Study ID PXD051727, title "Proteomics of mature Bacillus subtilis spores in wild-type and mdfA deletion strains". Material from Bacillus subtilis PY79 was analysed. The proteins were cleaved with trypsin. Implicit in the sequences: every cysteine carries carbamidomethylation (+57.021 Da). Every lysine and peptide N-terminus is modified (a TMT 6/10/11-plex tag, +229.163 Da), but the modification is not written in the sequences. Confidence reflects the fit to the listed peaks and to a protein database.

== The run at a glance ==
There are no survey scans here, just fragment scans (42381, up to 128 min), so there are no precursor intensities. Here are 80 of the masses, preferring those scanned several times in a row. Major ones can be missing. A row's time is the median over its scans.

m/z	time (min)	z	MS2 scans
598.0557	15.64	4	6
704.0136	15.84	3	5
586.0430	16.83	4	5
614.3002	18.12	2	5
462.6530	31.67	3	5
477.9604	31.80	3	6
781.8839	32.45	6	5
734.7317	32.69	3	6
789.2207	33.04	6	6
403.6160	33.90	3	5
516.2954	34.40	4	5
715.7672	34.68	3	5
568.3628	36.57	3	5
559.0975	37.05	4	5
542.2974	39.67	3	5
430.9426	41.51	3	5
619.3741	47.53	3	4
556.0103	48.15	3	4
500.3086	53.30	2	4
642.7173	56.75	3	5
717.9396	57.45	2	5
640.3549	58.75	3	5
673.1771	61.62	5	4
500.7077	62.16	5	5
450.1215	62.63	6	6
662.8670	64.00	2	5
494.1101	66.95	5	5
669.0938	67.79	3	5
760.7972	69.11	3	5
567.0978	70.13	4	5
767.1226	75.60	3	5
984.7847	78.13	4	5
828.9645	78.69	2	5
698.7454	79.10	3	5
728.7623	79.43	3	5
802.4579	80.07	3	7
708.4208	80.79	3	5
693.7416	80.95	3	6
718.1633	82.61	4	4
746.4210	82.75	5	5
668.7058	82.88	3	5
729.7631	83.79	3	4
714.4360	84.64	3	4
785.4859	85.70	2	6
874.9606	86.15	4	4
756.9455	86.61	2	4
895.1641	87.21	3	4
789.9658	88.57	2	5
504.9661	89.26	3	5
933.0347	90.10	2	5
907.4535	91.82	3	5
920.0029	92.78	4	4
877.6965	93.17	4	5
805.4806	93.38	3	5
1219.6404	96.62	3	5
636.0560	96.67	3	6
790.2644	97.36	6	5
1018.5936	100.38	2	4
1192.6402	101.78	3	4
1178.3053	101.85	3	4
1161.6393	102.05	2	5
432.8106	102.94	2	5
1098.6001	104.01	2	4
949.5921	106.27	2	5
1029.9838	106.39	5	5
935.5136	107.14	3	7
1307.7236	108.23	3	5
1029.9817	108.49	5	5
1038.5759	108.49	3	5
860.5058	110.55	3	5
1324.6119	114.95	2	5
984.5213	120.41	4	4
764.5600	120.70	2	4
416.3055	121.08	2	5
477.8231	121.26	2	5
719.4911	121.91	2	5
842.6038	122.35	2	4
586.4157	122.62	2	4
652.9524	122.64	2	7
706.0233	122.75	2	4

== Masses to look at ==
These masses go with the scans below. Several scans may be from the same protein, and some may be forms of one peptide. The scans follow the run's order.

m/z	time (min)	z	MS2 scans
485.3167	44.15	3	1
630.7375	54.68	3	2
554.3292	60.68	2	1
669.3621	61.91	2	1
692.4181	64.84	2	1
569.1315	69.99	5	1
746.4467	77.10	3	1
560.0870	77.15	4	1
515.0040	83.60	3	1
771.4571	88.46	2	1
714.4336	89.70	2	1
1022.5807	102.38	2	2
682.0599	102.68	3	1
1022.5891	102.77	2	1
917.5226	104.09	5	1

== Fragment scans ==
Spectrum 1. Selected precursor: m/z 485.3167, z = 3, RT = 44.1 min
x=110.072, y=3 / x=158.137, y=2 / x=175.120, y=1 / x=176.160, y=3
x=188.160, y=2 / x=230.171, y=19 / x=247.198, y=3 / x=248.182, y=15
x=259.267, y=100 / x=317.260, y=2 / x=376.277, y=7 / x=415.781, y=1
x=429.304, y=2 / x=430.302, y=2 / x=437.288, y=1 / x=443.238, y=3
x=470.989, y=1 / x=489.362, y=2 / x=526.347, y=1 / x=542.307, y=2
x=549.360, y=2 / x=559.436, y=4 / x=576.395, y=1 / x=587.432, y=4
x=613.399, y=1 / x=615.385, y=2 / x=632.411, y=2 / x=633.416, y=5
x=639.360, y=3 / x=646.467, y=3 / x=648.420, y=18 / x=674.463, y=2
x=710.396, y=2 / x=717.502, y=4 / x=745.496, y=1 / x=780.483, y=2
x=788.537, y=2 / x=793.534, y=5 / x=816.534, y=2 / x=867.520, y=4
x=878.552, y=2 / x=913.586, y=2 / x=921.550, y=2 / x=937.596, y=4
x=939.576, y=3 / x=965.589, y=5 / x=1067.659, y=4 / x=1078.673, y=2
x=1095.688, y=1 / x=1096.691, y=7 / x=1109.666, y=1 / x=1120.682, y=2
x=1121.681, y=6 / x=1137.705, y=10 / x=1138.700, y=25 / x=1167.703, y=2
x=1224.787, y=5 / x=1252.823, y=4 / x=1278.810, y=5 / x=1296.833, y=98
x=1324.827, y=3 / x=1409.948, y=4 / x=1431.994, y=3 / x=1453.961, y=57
Annotated peaks:
376.277,y1 +K
489.362,y2 +L
576.395,y3 +S
633.416,y4 +G
780.483,y5 +F
867.520,y6 +S
587.432,b1 +K
674.463,b2 +S
878.552,b4 +FG
965.589,b5 +S
1078.673,b6 +L
559.436,a1
646.467,a2
793.534,a3
937.596,a5
230.171,cleaved tag
Match: KSFGSLK, 90%
Protein: Cytochrome c biogenesis protein ResB (resB, P35161)

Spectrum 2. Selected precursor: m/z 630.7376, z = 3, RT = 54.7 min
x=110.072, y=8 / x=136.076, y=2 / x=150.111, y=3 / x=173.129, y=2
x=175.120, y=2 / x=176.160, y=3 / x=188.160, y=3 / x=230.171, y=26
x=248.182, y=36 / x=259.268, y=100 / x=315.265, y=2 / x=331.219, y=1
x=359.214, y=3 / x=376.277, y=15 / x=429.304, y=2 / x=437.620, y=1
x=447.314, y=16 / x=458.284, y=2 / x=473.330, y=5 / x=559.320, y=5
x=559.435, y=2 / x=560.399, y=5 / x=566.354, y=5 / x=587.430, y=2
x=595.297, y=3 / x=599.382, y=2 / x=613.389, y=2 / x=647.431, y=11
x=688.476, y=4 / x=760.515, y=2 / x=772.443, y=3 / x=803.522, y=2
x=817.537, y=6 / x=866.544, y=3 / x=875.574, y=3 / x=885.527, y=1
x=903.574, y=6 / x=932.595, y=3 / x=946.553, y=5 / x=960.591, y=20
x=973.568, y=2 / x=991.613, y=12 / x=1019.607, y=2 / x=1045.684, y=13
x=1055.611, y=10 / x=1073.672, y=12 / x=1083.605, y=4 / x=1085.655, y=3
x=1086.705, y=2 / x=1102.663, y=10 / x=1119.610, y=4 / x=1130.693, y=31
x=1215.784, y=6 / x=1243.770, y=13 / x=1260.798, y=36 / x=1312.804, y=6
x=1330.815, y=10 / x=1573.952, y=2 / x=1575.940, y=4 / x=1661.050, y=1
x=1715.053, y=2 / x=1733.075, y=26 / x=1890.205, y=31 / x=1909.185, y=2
Annotated peaks:
376.277,y1 +K
447.314,y2 +A
560.399,y3 +I
647.431,y4 +S
760.515,y5 +L
817.537,y6 +G
587.430,b1 +K
688.476,b2 +T
903.574,b5 +GGT
960.591,b6 +G
1073.672,b7 +L
1130.693,b8 +G
1243.770,b9 +L
1330.815,b10 +S
429.304,y2-18
613.389,b9-18^2+
1312.804,b10-18
559.435,a1
875.574,a5
932.595,a6
1045.684,a7
1215.784,a9
1890.205,precursor
230.171,cleaved tag
Match: KTGGTGLGLSIAK, 99%
Protein: Sensor histidine kinase YkoH (ykoH, O34638)

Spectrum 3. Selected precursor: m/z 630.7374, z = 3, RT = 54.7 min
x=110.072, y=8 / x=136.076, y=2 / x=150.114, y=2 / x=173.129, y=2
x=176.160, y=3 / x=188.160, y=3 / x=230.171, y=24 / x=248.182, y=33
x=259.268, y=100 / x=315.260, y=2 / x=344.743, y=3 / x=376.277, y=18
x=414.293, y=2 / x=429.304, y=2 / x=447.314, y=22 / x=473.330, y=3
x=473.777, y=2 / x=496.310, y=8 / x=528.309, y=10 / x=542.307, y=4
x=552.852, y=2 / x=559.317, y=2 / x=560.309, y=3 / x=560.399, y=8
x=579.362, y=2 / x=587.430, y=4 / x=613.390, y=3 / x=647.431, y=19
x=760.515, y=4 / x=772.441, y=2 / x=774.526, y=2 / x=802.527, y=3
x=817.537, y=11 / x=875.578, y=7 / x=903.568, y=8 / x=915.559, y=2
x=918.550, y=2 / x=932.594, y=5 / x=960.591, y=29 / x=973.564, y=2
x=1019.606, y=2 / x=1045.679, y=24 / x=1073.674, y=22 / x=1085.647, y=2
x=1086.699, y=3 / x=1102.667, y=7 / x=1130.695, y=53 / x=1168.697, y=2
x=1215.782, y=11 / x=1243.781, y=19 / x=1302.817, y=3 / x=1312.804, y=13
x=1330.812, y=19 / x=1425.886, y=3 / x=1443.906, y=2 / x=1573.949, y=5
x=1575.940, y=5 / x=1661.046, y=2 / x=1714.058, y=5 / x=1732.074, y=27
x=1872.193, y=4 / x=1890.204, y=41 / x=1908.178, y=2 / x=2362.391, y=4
The same precursor as scan 2 and at about the same time. Shared peaks include that scan's b9, b10, y1, y2, y3, y4, y5 and y6.
Annotated peaks:
376.277,y1 +K
447.314,y2 +A
560.399,y3 +I
647.431,y4 +S
760.515,y5 +L
817.537,y6 +G
587.430,b1 +K
344.743,b2^2+ +T
802.527,b4 +GG
903.568,b5 +T
960.591,b6 +G
1073.674,b7 +L
1130.695,b8 +G
1243.781,b9 +L
1330.812,b10 +S
1443.906,b11 +I
429.304,y2-18
613.390,b9-18^2+
1312.804,b10-18
1425.886,b11-18
774.526,a4
875.578,a5
932.594,a6
1045.679,a7
1215.782,a9
1302.817,a10
1890.204,precursor
230.171,cleaved tag
Match: KTGGTGLGLSIAK, 99%
Protein: Sensor histidine kinase YkoH (ykoH, O34638)

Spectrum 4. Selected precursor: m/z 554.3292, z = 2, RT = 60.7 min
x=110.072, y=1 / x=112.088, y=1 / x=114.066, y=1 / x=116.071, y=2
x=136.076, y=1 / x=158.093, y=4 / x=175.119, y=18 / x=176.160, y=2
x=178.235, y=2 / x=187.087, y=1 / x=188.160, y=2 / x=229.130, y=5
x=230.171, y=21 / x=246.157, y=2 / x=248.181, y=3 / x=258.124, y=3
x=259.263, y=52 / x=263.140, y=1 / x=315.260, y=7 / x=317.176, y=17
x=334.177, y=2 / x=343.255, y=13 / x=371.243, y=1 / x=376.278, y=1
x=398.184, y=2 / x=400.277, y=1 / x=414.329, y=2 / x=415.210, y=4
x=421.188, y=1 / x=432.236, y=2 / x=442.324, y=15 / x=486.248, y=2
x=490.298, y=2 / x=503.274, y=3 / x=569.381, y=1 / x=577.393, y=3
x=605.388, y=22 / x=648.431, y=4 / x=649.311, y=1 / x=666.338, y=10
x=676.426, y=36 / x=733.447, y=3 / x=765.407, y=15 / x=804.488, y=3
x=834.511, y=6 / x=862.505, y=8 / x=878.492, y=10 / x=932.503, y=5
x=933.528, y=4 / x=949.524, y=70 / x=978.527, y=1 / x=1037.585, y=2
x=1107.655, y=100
Annotated peaks:
175.119,y1 +R
246.157,y2 +A
432.236,y3 +W
503.274,y4 +A
666.338,y5 +Y
765.407,y6 +V
343.255,b1 +L
442.324,b2 +V
605.388,b3 +Y
676.426,b4 +A
862.505,b5 +W
158.093,y1-17
229.130,y2-17
415.210,y3-17
486.248,y4-17
649.311,y5-17
315.260,a1
414.329,a2
577.393,a3
648.431,a4
834.511,a5
1107.655,precursor
334.177,internal VYA
421.188,internal YAW
112.088,R-17 immonium
136.076,Y immonium
230.171,cleaved tag
Match: LVYAWAR, 99%
Protein: Aspartate-proton symporter (yveA, O07002)

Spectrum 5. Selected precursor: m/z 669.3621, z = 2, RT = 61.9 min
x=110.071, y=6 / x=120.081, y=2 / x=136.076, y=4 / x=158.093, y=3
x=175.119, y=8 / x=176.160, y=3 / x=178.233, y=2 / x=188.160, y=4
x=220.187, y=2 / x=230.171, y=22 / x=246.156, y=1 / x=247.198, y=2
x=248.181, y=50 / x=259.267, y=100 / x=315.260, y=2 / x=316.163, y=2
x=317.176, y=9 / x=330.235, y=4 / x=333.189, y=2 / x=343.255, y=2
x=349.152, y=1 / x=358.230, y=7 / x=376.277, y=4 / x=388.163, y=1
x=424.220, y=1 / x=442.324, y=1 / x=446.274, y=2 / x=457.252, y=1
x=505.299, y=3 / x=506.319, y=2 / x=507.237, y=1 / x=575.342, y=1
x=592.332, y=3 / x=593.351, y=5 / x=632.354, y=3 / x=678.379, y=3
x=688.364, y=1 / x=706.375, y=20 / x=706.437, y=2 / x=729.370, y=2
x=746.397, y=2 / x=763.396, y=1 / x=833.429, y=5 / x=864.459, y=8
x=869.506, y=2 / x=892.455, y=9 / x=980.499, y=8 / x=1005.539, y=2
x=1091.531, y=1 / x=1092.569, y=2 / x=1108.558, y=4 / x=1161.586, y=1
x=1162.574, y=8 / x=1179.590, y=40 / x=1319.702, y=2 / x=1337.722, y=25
Annotated peaks:
175.119,y1 +R
246.156,y2 +A
333.189,y3 +S
446.274,y4 +L
632.354,y5 +W
746.397,y6 +N
833.429,y7 +S
980.499,y8 +F
358.230,b1 +Q
505.299,b2 +F
592.332,b3 +S
706.375,b4 +N
892.455,b5 +W
1005.539,b6 +L
1092.569,b7 +S
158.093,y1-17
316.163,y3-17
729.370,y6-17
688.364,b4-18
330.235,a1
678.379,a4
864.459,a5
1337.722,precursor
349.152,internal FSN
388.163,internal SNW
120.081,F immonium
230.171,cleaved tag
Match: QFSNWLSAR, 99%
Protein: Uncharacterized protein YqxK (yqxK, P38423)

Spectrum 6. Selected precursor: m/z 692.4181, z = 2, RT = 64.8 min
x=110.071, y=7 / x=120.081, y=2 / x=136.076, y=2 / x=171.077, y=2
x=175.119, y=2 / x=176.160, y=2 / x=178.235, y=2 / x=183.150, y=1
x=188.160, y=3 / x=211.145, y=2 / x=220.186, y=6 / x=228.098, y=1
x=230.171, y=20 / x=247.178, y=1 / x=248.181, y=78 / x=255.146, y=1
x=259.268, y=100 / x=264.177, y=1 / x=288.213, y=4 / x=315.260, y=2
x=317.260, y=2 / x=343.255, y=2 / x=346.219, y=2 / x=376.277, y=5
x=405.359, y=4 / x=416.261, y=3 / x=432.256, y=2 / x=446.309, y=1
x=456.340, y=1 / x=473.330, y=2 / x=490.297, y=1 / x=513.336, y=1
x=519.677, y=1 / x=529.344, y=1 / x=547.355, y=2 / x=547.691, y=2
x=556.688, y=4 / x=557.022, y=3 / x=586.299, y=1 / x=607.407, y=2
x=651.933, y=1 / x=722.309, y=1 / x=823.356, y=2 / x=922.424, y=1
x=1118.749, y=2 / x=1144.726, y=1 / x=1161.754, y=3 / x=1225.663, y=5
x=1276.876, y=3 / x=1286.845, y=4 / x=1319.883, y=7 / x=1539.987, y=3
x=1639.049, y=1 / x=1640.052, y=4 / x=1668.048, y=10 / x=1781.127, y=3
Annotated peaks: nothing assigned
Match: unassigned

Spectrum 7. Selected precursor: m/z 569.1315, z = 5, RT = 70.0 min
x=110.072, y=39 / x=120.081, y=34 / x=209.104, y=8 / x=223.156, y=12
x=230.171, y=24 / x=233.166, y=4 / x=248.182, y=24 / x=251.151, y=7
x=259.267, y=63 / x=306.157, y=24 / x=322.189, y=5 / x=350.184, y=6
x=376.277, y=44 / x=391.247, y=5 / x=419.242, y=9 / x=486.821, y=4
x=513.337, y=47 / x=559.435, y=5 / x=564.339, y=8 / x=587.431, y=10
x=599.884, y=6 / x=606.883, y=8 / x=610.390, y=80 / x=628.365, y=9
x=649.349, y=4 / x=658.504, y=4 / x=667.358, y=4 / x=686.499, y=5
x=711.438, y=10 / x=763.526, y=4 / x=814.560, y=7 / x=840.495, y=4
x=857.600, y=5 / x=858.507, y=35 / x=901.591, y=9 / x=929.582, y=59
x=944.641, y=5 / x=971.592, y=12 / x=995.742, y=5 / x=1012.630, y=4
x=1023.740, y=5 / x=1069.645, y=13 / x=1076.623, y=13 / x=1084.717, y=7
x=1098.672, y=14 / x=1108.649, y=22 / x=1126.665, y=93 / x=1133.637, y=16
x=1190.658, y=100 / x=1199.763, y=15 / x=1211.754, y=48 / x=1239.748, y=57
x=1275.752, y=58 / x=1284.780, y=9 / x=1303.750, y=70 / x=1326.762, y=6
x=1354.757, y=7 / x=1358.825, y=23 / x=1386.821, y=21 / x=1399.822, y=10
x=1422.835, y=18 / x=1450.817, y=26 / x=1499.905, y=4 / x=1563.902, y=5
Annotated peaks:
376.277,y1 +K
513.337,y2 +H
610.390,y3 +P
711.438,y4 +T
858.507,y5 +F
971.592,y6 +I
1108.649,y7 +H
587.431,b1 +K
686.499,b2 +V
814.560,b3 +Q
929.582,b4 +D
1076.623,b5 +M[Oxidation]
1133.637,b6 +G
1190.658,b7 +G
1303.750,b8 +L
1450.817,b9 +F
1563.902,b10 +I
840.495,y5-18
1012.630,b5-64
1069.645,b6-64
1126.665,b7-64
1239.748,b8-64
1386.821,b9-64
1499.905,b10-64
559.435,a1
658.504,a2
901.591,a4
1275.752,a8
209.104,internal AH
223.156,internal HI-28
251.151,internal HI
306.157,internal PAH
322.189,internal AHI
419.242,internal IPAH
667.358,internal PAHIFT
110.072,H immonium
120.081,F immonium
230.171,cleaved tag
Match: KVQDM[Oxidation]GGLFIPAHIFTPHK via the M+2 peak, 99%
Protein: Uncharacterized protein YqxK (yqxK, P38423)

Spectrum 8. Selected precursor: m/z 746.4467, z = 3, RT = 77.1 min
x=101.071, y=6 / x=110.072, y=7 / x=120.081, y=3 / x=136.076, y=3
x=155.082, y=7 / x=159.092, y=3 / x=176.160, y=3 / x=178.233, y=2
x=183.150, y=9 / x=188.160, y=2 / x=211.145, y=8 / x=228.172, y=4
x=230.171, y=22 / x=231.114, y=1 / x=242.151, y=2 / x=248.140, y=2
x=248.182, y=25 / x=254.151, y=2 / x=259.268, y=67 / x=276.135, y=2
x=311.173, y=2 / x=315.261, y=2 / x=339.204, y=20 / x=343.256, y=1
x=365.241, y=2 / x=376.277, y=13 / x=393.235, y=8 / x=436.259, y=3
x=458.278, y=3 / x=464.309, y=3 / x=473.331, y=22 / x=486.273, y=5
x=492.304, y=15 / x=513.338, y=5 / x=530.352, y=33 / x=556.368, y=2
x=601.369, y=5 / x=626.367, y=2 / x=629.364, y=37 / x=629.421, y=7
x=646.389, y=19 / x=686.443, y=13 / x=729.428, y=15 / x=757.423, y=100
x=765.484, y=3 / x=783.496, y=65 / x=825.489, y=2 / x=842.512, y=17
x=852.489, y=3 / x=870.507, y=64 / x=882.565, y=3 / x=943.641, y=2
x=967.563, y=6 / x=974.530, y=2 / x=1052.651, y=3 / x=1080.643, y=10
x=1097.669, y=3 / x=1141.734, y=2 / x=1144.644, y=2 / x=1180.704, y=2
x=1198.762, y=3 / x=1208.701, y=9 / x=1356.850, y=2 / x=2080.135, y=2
Annotated peaks:
376.277,y1 +K
473.331,y2 +P
530.352,y3 +G
629.421,y4 +V
686.443,y5 +G
783.496,y6 +P
882.565,y7 +V
393.235,b1 +Y
492.304,b2 +V
629.364,b3 +H
757.423,b4 +Q
870.507,b5 +I
967.563,b6 +P
1080.643,b7 +L
1208.701,b8 +Q
852.489,b5-18
365.241,a1
464.309,a2
601.369,a3
729.428,a4
842.512,a5
1052.651,a7
1180.704,a8
155.082,internal PG
183.150,internal IP-28
211.145,internal IP
242.151,internal QI
248.140,internal QF-28
254.151,internal VPG
276.135,internal QF
311.173,internal PGVG
339.204,internal QIP
486.273,internal PLQF
101.071,Q immonium
110.072,H immonium
120.081,F immonium
136.076,Y immonium
230.171,cleaved tag
Match: YVHQIPLQFVPGVGPK, 99%
Protein: Uncharacterized protein YqxK (yqxK, P38423)

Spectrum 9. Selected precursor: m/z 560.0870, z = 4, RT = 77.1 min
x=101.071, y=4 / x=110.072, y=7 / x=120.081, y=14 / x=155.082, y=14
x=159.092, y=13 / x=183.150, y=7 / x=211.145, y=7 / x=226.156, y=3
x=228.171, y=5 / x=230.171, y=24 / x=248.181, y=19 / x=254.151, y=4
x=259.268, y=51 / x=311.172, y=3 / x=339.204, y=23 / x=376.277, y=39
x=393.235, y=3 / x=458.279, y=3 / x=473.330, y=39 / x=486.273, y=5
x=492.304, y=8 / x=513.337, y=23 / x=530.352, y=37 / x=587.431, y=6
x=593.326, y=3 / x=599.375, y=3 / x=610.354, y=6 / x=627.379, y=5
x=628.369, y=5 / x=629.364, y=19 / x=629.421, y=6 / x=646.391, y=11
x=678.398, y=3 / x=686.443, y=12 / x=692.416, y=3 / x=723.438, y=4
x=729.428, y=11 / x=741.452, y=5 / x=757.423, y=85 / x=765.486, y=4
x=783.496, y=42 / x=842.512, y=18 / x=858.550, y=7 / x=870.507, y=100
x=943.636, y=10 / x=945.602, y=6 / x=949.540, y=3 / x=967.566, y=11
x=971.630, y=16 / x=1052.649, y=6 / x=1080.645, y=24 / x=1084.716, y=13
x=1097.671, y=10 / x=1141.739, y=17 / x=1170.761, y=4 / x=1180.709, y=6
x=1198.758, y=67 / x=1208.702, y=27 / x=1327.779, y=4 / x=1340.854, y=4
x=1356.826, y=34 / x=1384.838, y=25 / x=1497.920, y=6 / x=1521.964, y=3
Same neutral mass as scan 8, at another charge and at about the same time. Recurring here: scan 8's b7, b8, y1, y2, y3, y4, y5 and y6.
Annotated peaks:
376.277,y1 +K
473.330,y2 +P
530.352,y3 +G
629.421,y4 +V
686.443,y5 +G
783.496,y6 +P
393.235,b1 +Y
492.304,b2 +V
629.364,b3 +H
757.423,b4 +Q
870.507,b5 +I
967.566,b6 +P
1080.645,b7 +L
1208.702,b8 +Q
627.379,y10-17^2+
729.428,a4
842.512,a5
1052.649,a7
1180.709,a8
155.082,internal PG
183.150,internal IP-28
211.145,internal IP
254.151,internal VPG
311.172,internal PGVG
339.204,internal QIP
486.273,internal PLQF
101.071,Q immonium
110.072,H immonium
120.081,F immonium
230.171,cleaved tag
Match: YVHQIPLQFVPGVGPK, 99%
Protein: Uncharacterized protein YqxK (yqxK, P38423)
Looks chimeric with: KPSSILGGWIINHK (4+, m/z 560.10): y2 513.337, b4 858.550, b5 971.630, b6 1084.716, b7 1141.739, b8 1198.758, b9 1384.838, b10 1497.920

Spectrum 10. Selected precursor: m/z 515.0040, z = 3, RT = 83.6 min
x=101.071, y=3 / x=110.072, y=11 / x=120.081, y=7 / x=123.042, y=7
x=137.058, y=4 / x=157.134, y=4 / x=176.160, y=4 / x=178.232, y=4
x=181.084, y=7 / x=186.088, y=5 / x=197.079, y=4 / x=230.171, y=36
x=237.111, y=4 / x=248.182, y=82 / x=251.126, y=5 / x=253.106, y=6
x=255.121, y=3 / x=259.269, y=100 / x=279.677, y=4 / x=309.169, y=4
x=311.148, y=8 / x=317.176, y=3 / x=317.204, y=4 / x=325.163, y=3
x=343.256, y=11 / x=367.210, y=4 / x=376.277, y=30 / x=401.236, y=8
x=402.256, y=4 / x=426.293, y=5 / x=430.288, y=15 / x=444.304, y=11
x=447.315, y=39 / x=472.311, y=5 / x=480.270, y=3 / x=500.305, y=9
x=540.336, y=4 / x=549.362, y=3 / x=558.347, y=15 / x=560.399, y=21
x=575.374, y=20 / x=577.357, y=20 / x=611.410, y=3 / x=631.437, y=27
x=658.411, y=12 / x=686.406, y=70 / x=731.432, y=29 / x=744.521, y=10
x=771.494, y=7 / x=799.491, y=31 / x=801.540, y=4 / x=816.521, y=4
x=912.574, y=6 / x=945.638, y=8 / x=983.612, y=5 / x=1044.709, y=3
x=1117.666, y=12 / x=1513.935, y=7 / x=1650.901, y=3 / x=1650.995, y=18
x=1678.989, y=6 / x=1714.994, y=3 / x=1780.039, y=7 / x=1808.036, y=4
Annotated peaks:
376.277,y1 +K
447.315,y2 +A
560.399,y3 +L
631.437,y4 +A
744.521,y5 +L
343.256,b1 +L
444.304,b2 +T
558.347,b3 +N
686.406,b4 +Q
799.491,b5 +L
912.574,b6 +L
983.612,b7 +A
430.288,y2-17
426.293,b2-18
540.336,b3-18
658.411,a4
771.494,a5
101.071,Q immonium
230.171,cleaved tag
Match: LTNQLLALAK, 99%
Protein: Sensor histidine kinase YkoH (ykoH, O34638)

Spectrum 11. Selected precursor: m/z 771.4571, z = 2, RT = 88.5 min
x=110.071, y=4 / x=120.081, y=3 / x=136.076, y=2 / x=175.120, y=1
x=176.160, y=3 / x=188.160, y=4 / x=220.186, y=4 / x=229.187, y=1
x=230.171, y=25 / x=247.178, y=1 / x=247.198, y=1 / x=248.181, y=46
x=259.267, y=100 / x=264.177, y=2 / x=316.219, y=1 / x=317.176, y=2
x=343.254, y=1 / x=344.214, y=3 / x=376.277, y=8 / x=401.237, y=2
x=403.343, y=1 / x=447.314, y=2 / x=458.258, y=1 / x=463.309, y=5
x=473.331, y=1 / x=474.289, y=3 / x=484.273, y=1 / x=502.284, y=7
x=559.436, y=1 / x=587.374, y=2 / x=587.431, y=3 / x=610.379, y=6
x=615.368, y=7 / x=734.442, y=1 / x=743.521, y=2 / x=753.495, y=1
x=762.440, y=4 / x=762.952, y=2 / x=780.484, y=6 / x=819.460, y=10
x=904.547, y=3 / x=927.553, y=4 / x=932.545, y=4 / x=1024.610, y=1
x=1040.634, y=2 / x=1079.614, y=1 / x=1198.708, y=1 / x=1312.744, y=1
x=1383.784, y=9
Annotated peaks:
376.277,y1 +K
463.309,y2 +S
610.379,y3 +F
780.484,y5 +GI
927.553,y6 +F
1040.634,y7 +L
1198.708,y9 +GT
344.214,b1 +N
401.237,b2 +G
502.284,b3 +T
615.368,b4 +L
762.440,b5 +F
819.460,b6 +G
932.545,b7 +I
1079.614,b8 +F
484.273,b3-18
316.219,a1
474.289,a3
587.374,a4
734.442,a5
904.547,a7
762.952,precursor-17^2+
120.081,F immonium
230.171,cleaved tag
Match: NGTLFGIFSK, 99%
Protein: Aspartate-proton symporter (yveA, O07002)

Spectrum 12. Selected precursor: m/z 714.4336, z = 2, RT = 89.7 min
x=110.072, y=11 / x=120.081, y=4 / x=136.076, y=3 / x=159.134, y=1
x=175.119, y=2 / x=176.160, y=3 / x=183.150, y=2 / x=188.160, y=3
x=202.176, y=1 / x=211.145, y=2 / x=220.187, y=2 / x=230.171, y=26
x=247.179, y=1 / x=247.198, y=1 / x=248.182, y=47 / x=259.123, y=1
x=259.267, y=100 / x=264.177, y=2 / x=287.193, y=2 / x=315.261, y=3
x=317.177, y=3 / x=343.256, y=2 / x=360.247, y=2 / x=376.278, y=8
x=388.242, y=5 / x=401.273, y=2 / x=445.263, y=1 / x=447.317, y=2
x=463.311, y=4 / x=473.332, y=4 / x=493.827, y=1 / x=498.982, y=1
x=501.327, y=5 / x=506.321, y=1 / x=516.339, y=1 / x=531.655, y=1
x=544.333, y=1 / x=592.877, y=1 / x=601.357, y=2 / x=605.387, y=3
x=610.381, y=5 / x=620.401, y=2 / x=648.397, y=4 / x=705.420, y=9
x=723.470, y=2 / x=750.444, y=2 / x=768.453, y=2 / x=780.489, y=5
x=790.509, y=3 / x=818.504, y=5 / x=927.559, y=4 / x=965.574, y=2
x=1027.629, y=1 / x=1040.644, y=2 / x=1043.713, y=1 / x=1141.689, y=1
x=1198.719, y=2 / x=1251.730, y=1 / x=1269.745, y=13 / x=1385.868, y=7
Relative to scan 11, the neutral mass is about 114.05 Da lighter. Shared peaks include scan 11's y1, y2, y3, y5, y6 and y7. Moved by the same mass: scan 11's b2 to 287.193 (b1 here), b3 to 388.242 (b2 here), b4 to 501.327 (b3 here), b5 to 648.397 (b4 here), b6 to 705.420 (b5 here).
Annotated peaks:
376.278,y1 +K
463.311,y2 +S
610.381,y3 +F
723.470,y4 +I
780.489,y5 +G
927.559,y6 +F
1040.644,y7 +L
1141.689,y8 +T
287.193,b1 +G
388.242,b2 +T
501.327,b3 +L
648.397,b4 +F
705.420,b5 +G
818.504,b6 +I
965.574,b7 +F
360.247,a2
473.332,a3
620.401,a4
790.509,a6
120.081,F immonium
230.171,cleaved tag
Match: GTLFGIFSK, 99%
Protein: Aspartate-proton symporter (yveA, O07002)

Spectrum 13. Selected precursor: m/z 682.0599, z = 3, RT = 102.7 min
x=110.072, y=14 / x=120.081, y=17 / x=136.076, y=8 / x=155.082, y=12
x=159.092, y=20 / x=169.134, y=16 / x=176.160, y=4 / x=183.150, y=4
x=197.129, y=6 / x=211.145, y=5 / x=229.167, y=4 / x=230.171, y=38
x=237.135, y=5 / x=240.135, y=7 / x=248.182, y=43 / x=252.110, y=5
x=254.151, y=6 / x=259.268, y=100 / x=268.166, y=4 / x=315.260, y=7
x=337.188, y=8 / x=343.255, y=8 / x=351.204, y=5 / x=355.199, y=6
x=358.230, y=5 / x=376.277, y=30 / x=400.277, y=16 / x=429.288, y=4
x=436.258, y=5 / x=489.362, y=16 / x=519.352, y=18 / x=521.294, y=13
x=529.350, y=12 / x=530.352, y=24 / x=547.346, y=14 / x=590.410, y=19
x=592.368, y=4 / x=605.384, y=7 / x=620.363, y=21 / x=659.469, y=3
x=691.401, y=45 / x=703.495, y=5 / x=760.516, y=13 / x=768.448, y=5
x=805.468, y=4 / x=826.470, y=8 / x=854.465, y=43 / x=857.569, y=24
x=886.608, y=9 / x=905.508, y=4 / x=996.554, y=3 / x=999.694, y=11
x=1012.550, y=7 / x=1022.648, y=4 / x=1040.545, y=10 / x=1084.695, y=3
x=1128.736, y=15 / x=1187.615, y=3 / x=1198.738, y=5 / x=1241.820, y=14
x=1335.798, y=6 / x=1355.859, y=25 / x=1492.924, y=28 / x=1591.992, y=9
Annotated peaks:
376.277,y1 +K
489.362,y2 +I
590.410,y3 +T
703.495,y4 +L
760.516,y5 +G
857.569,y6 +P
429.288,y6^2+
358.230,b1 +Q
521.294,b2 +Y
620.363,b3 +V
691.401,b4 +A
854.465,b5 +Y
1040.545,b6 +W
1187.615,b7 +F
592.368,a3
826.470,a5
1012.550,a6
268.166,internal PGL
120.081,F immonium
136.076,Y immonium
159.092,W immonium
230.171,cleaved tag
Match: QYVAYWFPGLTIK, 99%
Protein: Aspartate-proton symporter (yveA, O07002)

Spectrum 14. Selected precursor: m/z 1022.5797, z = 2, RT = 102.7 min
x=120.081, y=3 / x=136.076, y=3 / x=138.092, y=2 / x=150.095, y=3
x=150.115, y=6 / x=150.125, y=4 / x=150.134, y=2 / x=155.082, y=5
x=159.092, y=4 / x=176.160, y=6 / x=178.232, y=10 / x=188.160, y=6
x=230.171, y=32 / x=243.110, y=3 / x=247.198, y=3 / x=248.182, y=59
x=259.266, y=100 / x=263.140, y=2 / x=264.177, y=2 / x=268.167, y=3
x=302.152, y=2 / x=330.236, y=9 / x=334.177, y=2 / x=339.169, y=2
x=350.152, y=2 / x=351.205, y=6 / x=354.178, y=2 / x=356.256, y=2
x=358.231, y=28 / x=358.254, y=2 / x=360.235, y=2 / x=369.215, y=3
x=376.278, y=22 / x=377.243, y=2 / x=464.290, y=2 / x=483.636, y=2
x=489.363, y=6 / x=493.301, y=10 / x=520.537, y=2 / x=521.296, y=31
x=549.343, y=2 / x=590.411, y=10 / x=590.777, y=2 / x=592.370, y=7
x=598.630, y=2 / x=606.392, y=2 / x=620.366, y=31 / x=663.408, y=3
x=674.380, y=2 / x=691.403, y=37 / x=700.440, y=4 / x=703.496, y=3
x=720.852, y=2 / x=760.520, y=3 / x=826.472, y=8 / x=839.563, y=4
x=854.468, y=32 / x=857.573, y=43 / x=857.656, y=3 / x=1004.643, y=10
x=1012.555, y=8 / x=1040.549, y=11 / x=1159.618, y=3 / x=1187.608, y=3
The same neutral mass as scan 13, at another charge and at about the same time. Recurring here: scan 13's b6, b7, y1, y2, y3, y4, y5 and y6.
Annotated peaks:
376.278,y1 +K
489.363,y2 +I
590.411,y3 +T
703.496,y4 +L
760.520,y5 +G
857.573,y6 +P
1004.643,y7 +F
358.231,b1 +Q
521.296,b2 +Y
620.366,b3 +V
691.403,b4 +A
854.468,b5 +Y
1040.549,b6 +W
1187.608,b7 +F
839.563,y6-18
674.380,b4-17
330.236,a1
493.301,a2
592.370,a3
663.408,a4
826.472,a5
1012.555,a6
1159.618,a7
155.082,internal PG
263.140,internal YV
268.167,internal PGL
302.152,internal FPG
334.177,internal YVA
350.152,internal YW
369.215,internal PGLT
120.081,F immonium
136.076,Y immonium
159.092,W immonium
230.171,cleaved tag
Match: QYVAYWFPGLTIK, 90%
Protein: Aspartate-proton symporter (yveA, O07002)

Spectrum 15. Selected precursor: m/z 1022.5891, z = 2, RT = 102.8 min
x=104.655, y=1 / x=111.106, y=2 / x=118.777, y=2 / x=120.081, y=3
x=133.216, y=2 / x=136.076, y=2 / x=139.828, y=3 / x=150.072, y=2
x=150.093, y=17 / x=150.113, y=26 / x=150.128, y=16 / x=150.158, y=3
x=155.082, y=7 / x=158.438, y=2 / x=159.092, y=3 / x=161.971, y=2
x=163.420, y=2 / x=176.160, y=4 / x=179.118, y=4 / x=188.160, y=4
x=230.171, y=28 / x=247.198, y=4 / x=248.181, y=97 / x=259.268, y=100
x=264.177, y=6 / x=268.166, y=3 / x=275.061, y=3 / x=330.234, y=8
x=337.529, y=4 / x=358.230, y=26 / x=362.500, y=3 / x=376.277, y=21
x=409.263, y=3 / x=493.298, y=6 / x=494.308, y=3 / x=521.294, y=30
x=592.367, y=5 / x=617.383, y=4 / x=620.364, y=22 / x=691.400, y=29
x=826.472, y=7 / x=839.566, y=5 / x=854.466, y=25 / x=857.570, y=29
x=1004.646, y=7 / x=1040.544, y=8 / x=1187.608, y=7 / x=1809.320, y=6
The same neutral mass as scan 13, in a different charge state and at about the same time. Shared peaks include that scan's b2, b3, b4, b5, b6, b7, y1 and y6.
Annotated peaks:
376.277,y1 +K
857.570,y6
1004.646,y7 +F
358.230,b1 +Q
521.294,b2 +Y
620.364,b3 +V
691.400,b4 +A
854.466,b5 +Y
1040.544,b6 +W
1187.608,b7 +F
839.566,y6-18
494.308,y7-17^2+
330.234,a1
493.298,a2
592.367,a3
826.472,a5
268.166,internal PGL
120.081,F immonium
136.076,Y immonium
159.092,W immonium
230.171,cleaved tag
Match: QYVAYWFPGLTIK, 99%
Protein: Aspartate-proton symporter (yveA, O07002)

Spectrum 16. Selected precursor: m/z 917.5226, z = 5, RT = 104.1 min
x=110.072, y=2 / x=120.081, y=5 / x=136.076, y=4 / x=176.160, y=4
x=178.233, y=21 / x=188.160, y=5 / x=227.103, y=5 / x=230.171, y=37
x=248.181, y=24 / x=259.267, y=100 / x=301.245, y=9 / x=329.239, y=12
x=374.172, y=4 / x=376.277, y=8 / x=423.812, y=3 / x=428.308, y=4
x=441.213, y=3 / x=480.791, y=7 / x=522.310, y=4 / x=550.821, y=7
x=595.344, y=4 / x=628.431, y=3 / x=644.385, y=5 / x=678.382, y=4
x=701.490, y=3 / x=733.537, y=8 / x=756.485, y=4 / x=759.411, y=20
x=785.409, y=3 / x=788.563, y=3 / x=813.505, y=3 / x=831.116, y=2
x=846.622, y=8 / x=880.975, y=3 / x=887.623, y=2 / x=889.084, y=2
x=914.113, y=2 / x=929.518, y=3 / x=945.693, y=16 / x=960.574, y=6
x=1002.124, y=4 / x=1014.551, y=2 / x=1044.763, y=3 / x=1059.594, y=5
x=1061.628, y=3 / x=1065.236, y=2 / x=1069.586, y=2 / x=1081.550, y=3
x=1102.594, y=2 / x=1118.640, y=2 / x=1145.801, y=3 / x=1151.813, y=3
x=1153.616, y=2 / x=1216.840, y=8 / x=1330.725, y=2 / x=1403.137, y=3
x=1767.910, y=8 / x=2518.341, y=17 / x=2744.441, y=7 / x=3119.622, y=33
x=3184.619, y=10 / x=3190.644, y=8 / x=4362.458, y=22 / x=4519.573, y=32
Annotated peaks:
376.277,y1 +K
733.537,y2 +K
846.622,y3 +L
423.812,y3^2+
945.693,y4 +V
1044.763,y5 +V
1145.801,y6 +T
1216.840,y7 +A
329.239,b1 +V
428.308,b2 +V
644.385,b4 +TD
759.411,b5 +D
929.518,b7 +IG
785.409,b12^2+
1069.586,b9-18
2518.341,b19-64
2744.441,b21-64
3119.622,b24-64
3190.644,b25-64
301.245,a1
914.113,precursor-17^5+
374.172,internal PEF
120.081,F immonium
136.076,Y immonium
230.171,cleaved tag
Match: VVTDDIGASYYRPEM[Oxidation]PNAKPEFIDALATVVLKK, 90%
Protein: Coproporphyrin III ferrochelatase (cpfC, P32396)

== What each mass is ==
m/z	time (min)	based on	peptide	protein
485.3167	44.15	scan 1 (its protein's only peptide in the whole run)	KSFGSLK	resB (rests on one peptide)
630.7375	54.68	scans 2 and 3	KTGGTGLGLSIAK	ykoH
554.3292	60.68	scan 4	LVYAWAR	yveA
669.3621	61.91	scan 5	QFSNWLSAR	yqxK
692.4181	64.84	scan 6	unassigned	-
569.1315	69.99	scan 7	KVQDM[Oxidation]GGLFIPAHIFTPHK via the M+2 peak	yqxK
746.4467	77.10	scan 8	YVHQIPLQFVPGVGPK	yqxK
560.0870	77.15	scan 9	YVHQIPLQFVPGVGPK	yqxK
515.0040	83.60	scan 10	LTNQLLALAK	ykoH
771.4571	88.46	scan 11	NGTLFGIFSK	yveA
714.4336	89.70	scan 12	GTLFGIFSK	yveA
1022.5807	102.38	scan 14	QYVAYWFPGLTIK	yveA
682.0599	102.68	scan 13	QYVAYWFPGLTIK	yveA
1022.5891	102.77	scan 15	QYVAYWFPGLTIK	yveA
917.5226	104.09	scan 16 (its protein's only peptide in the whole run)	VVTDDIGASYYRPEM[Oxidation]PNAKPEFIDALATVVLKK	cpfC (rests on one peptide)

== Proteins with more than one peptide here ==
- Scans 2, 3 and 10: 2 peptides of Sensor histidine kinase YkoH (ykoH, O34638). These scans cover residues 285-294 and 408-420 of its 454 residues.
- Scans 4, 11, 12, 13, 14 and 15: 4 peptides of Aspartate-proton symporter (yveA, O07002). These scans cover residues 112-124 and 316-332 of its 520 residues.
- Scans 5, 7, 8 and 9: 3 peptides of Uncharacterized protein YqxK (yqxK, P38423). These scans cover residues 116-124, 145-163 and 313-328 of its 387 residues.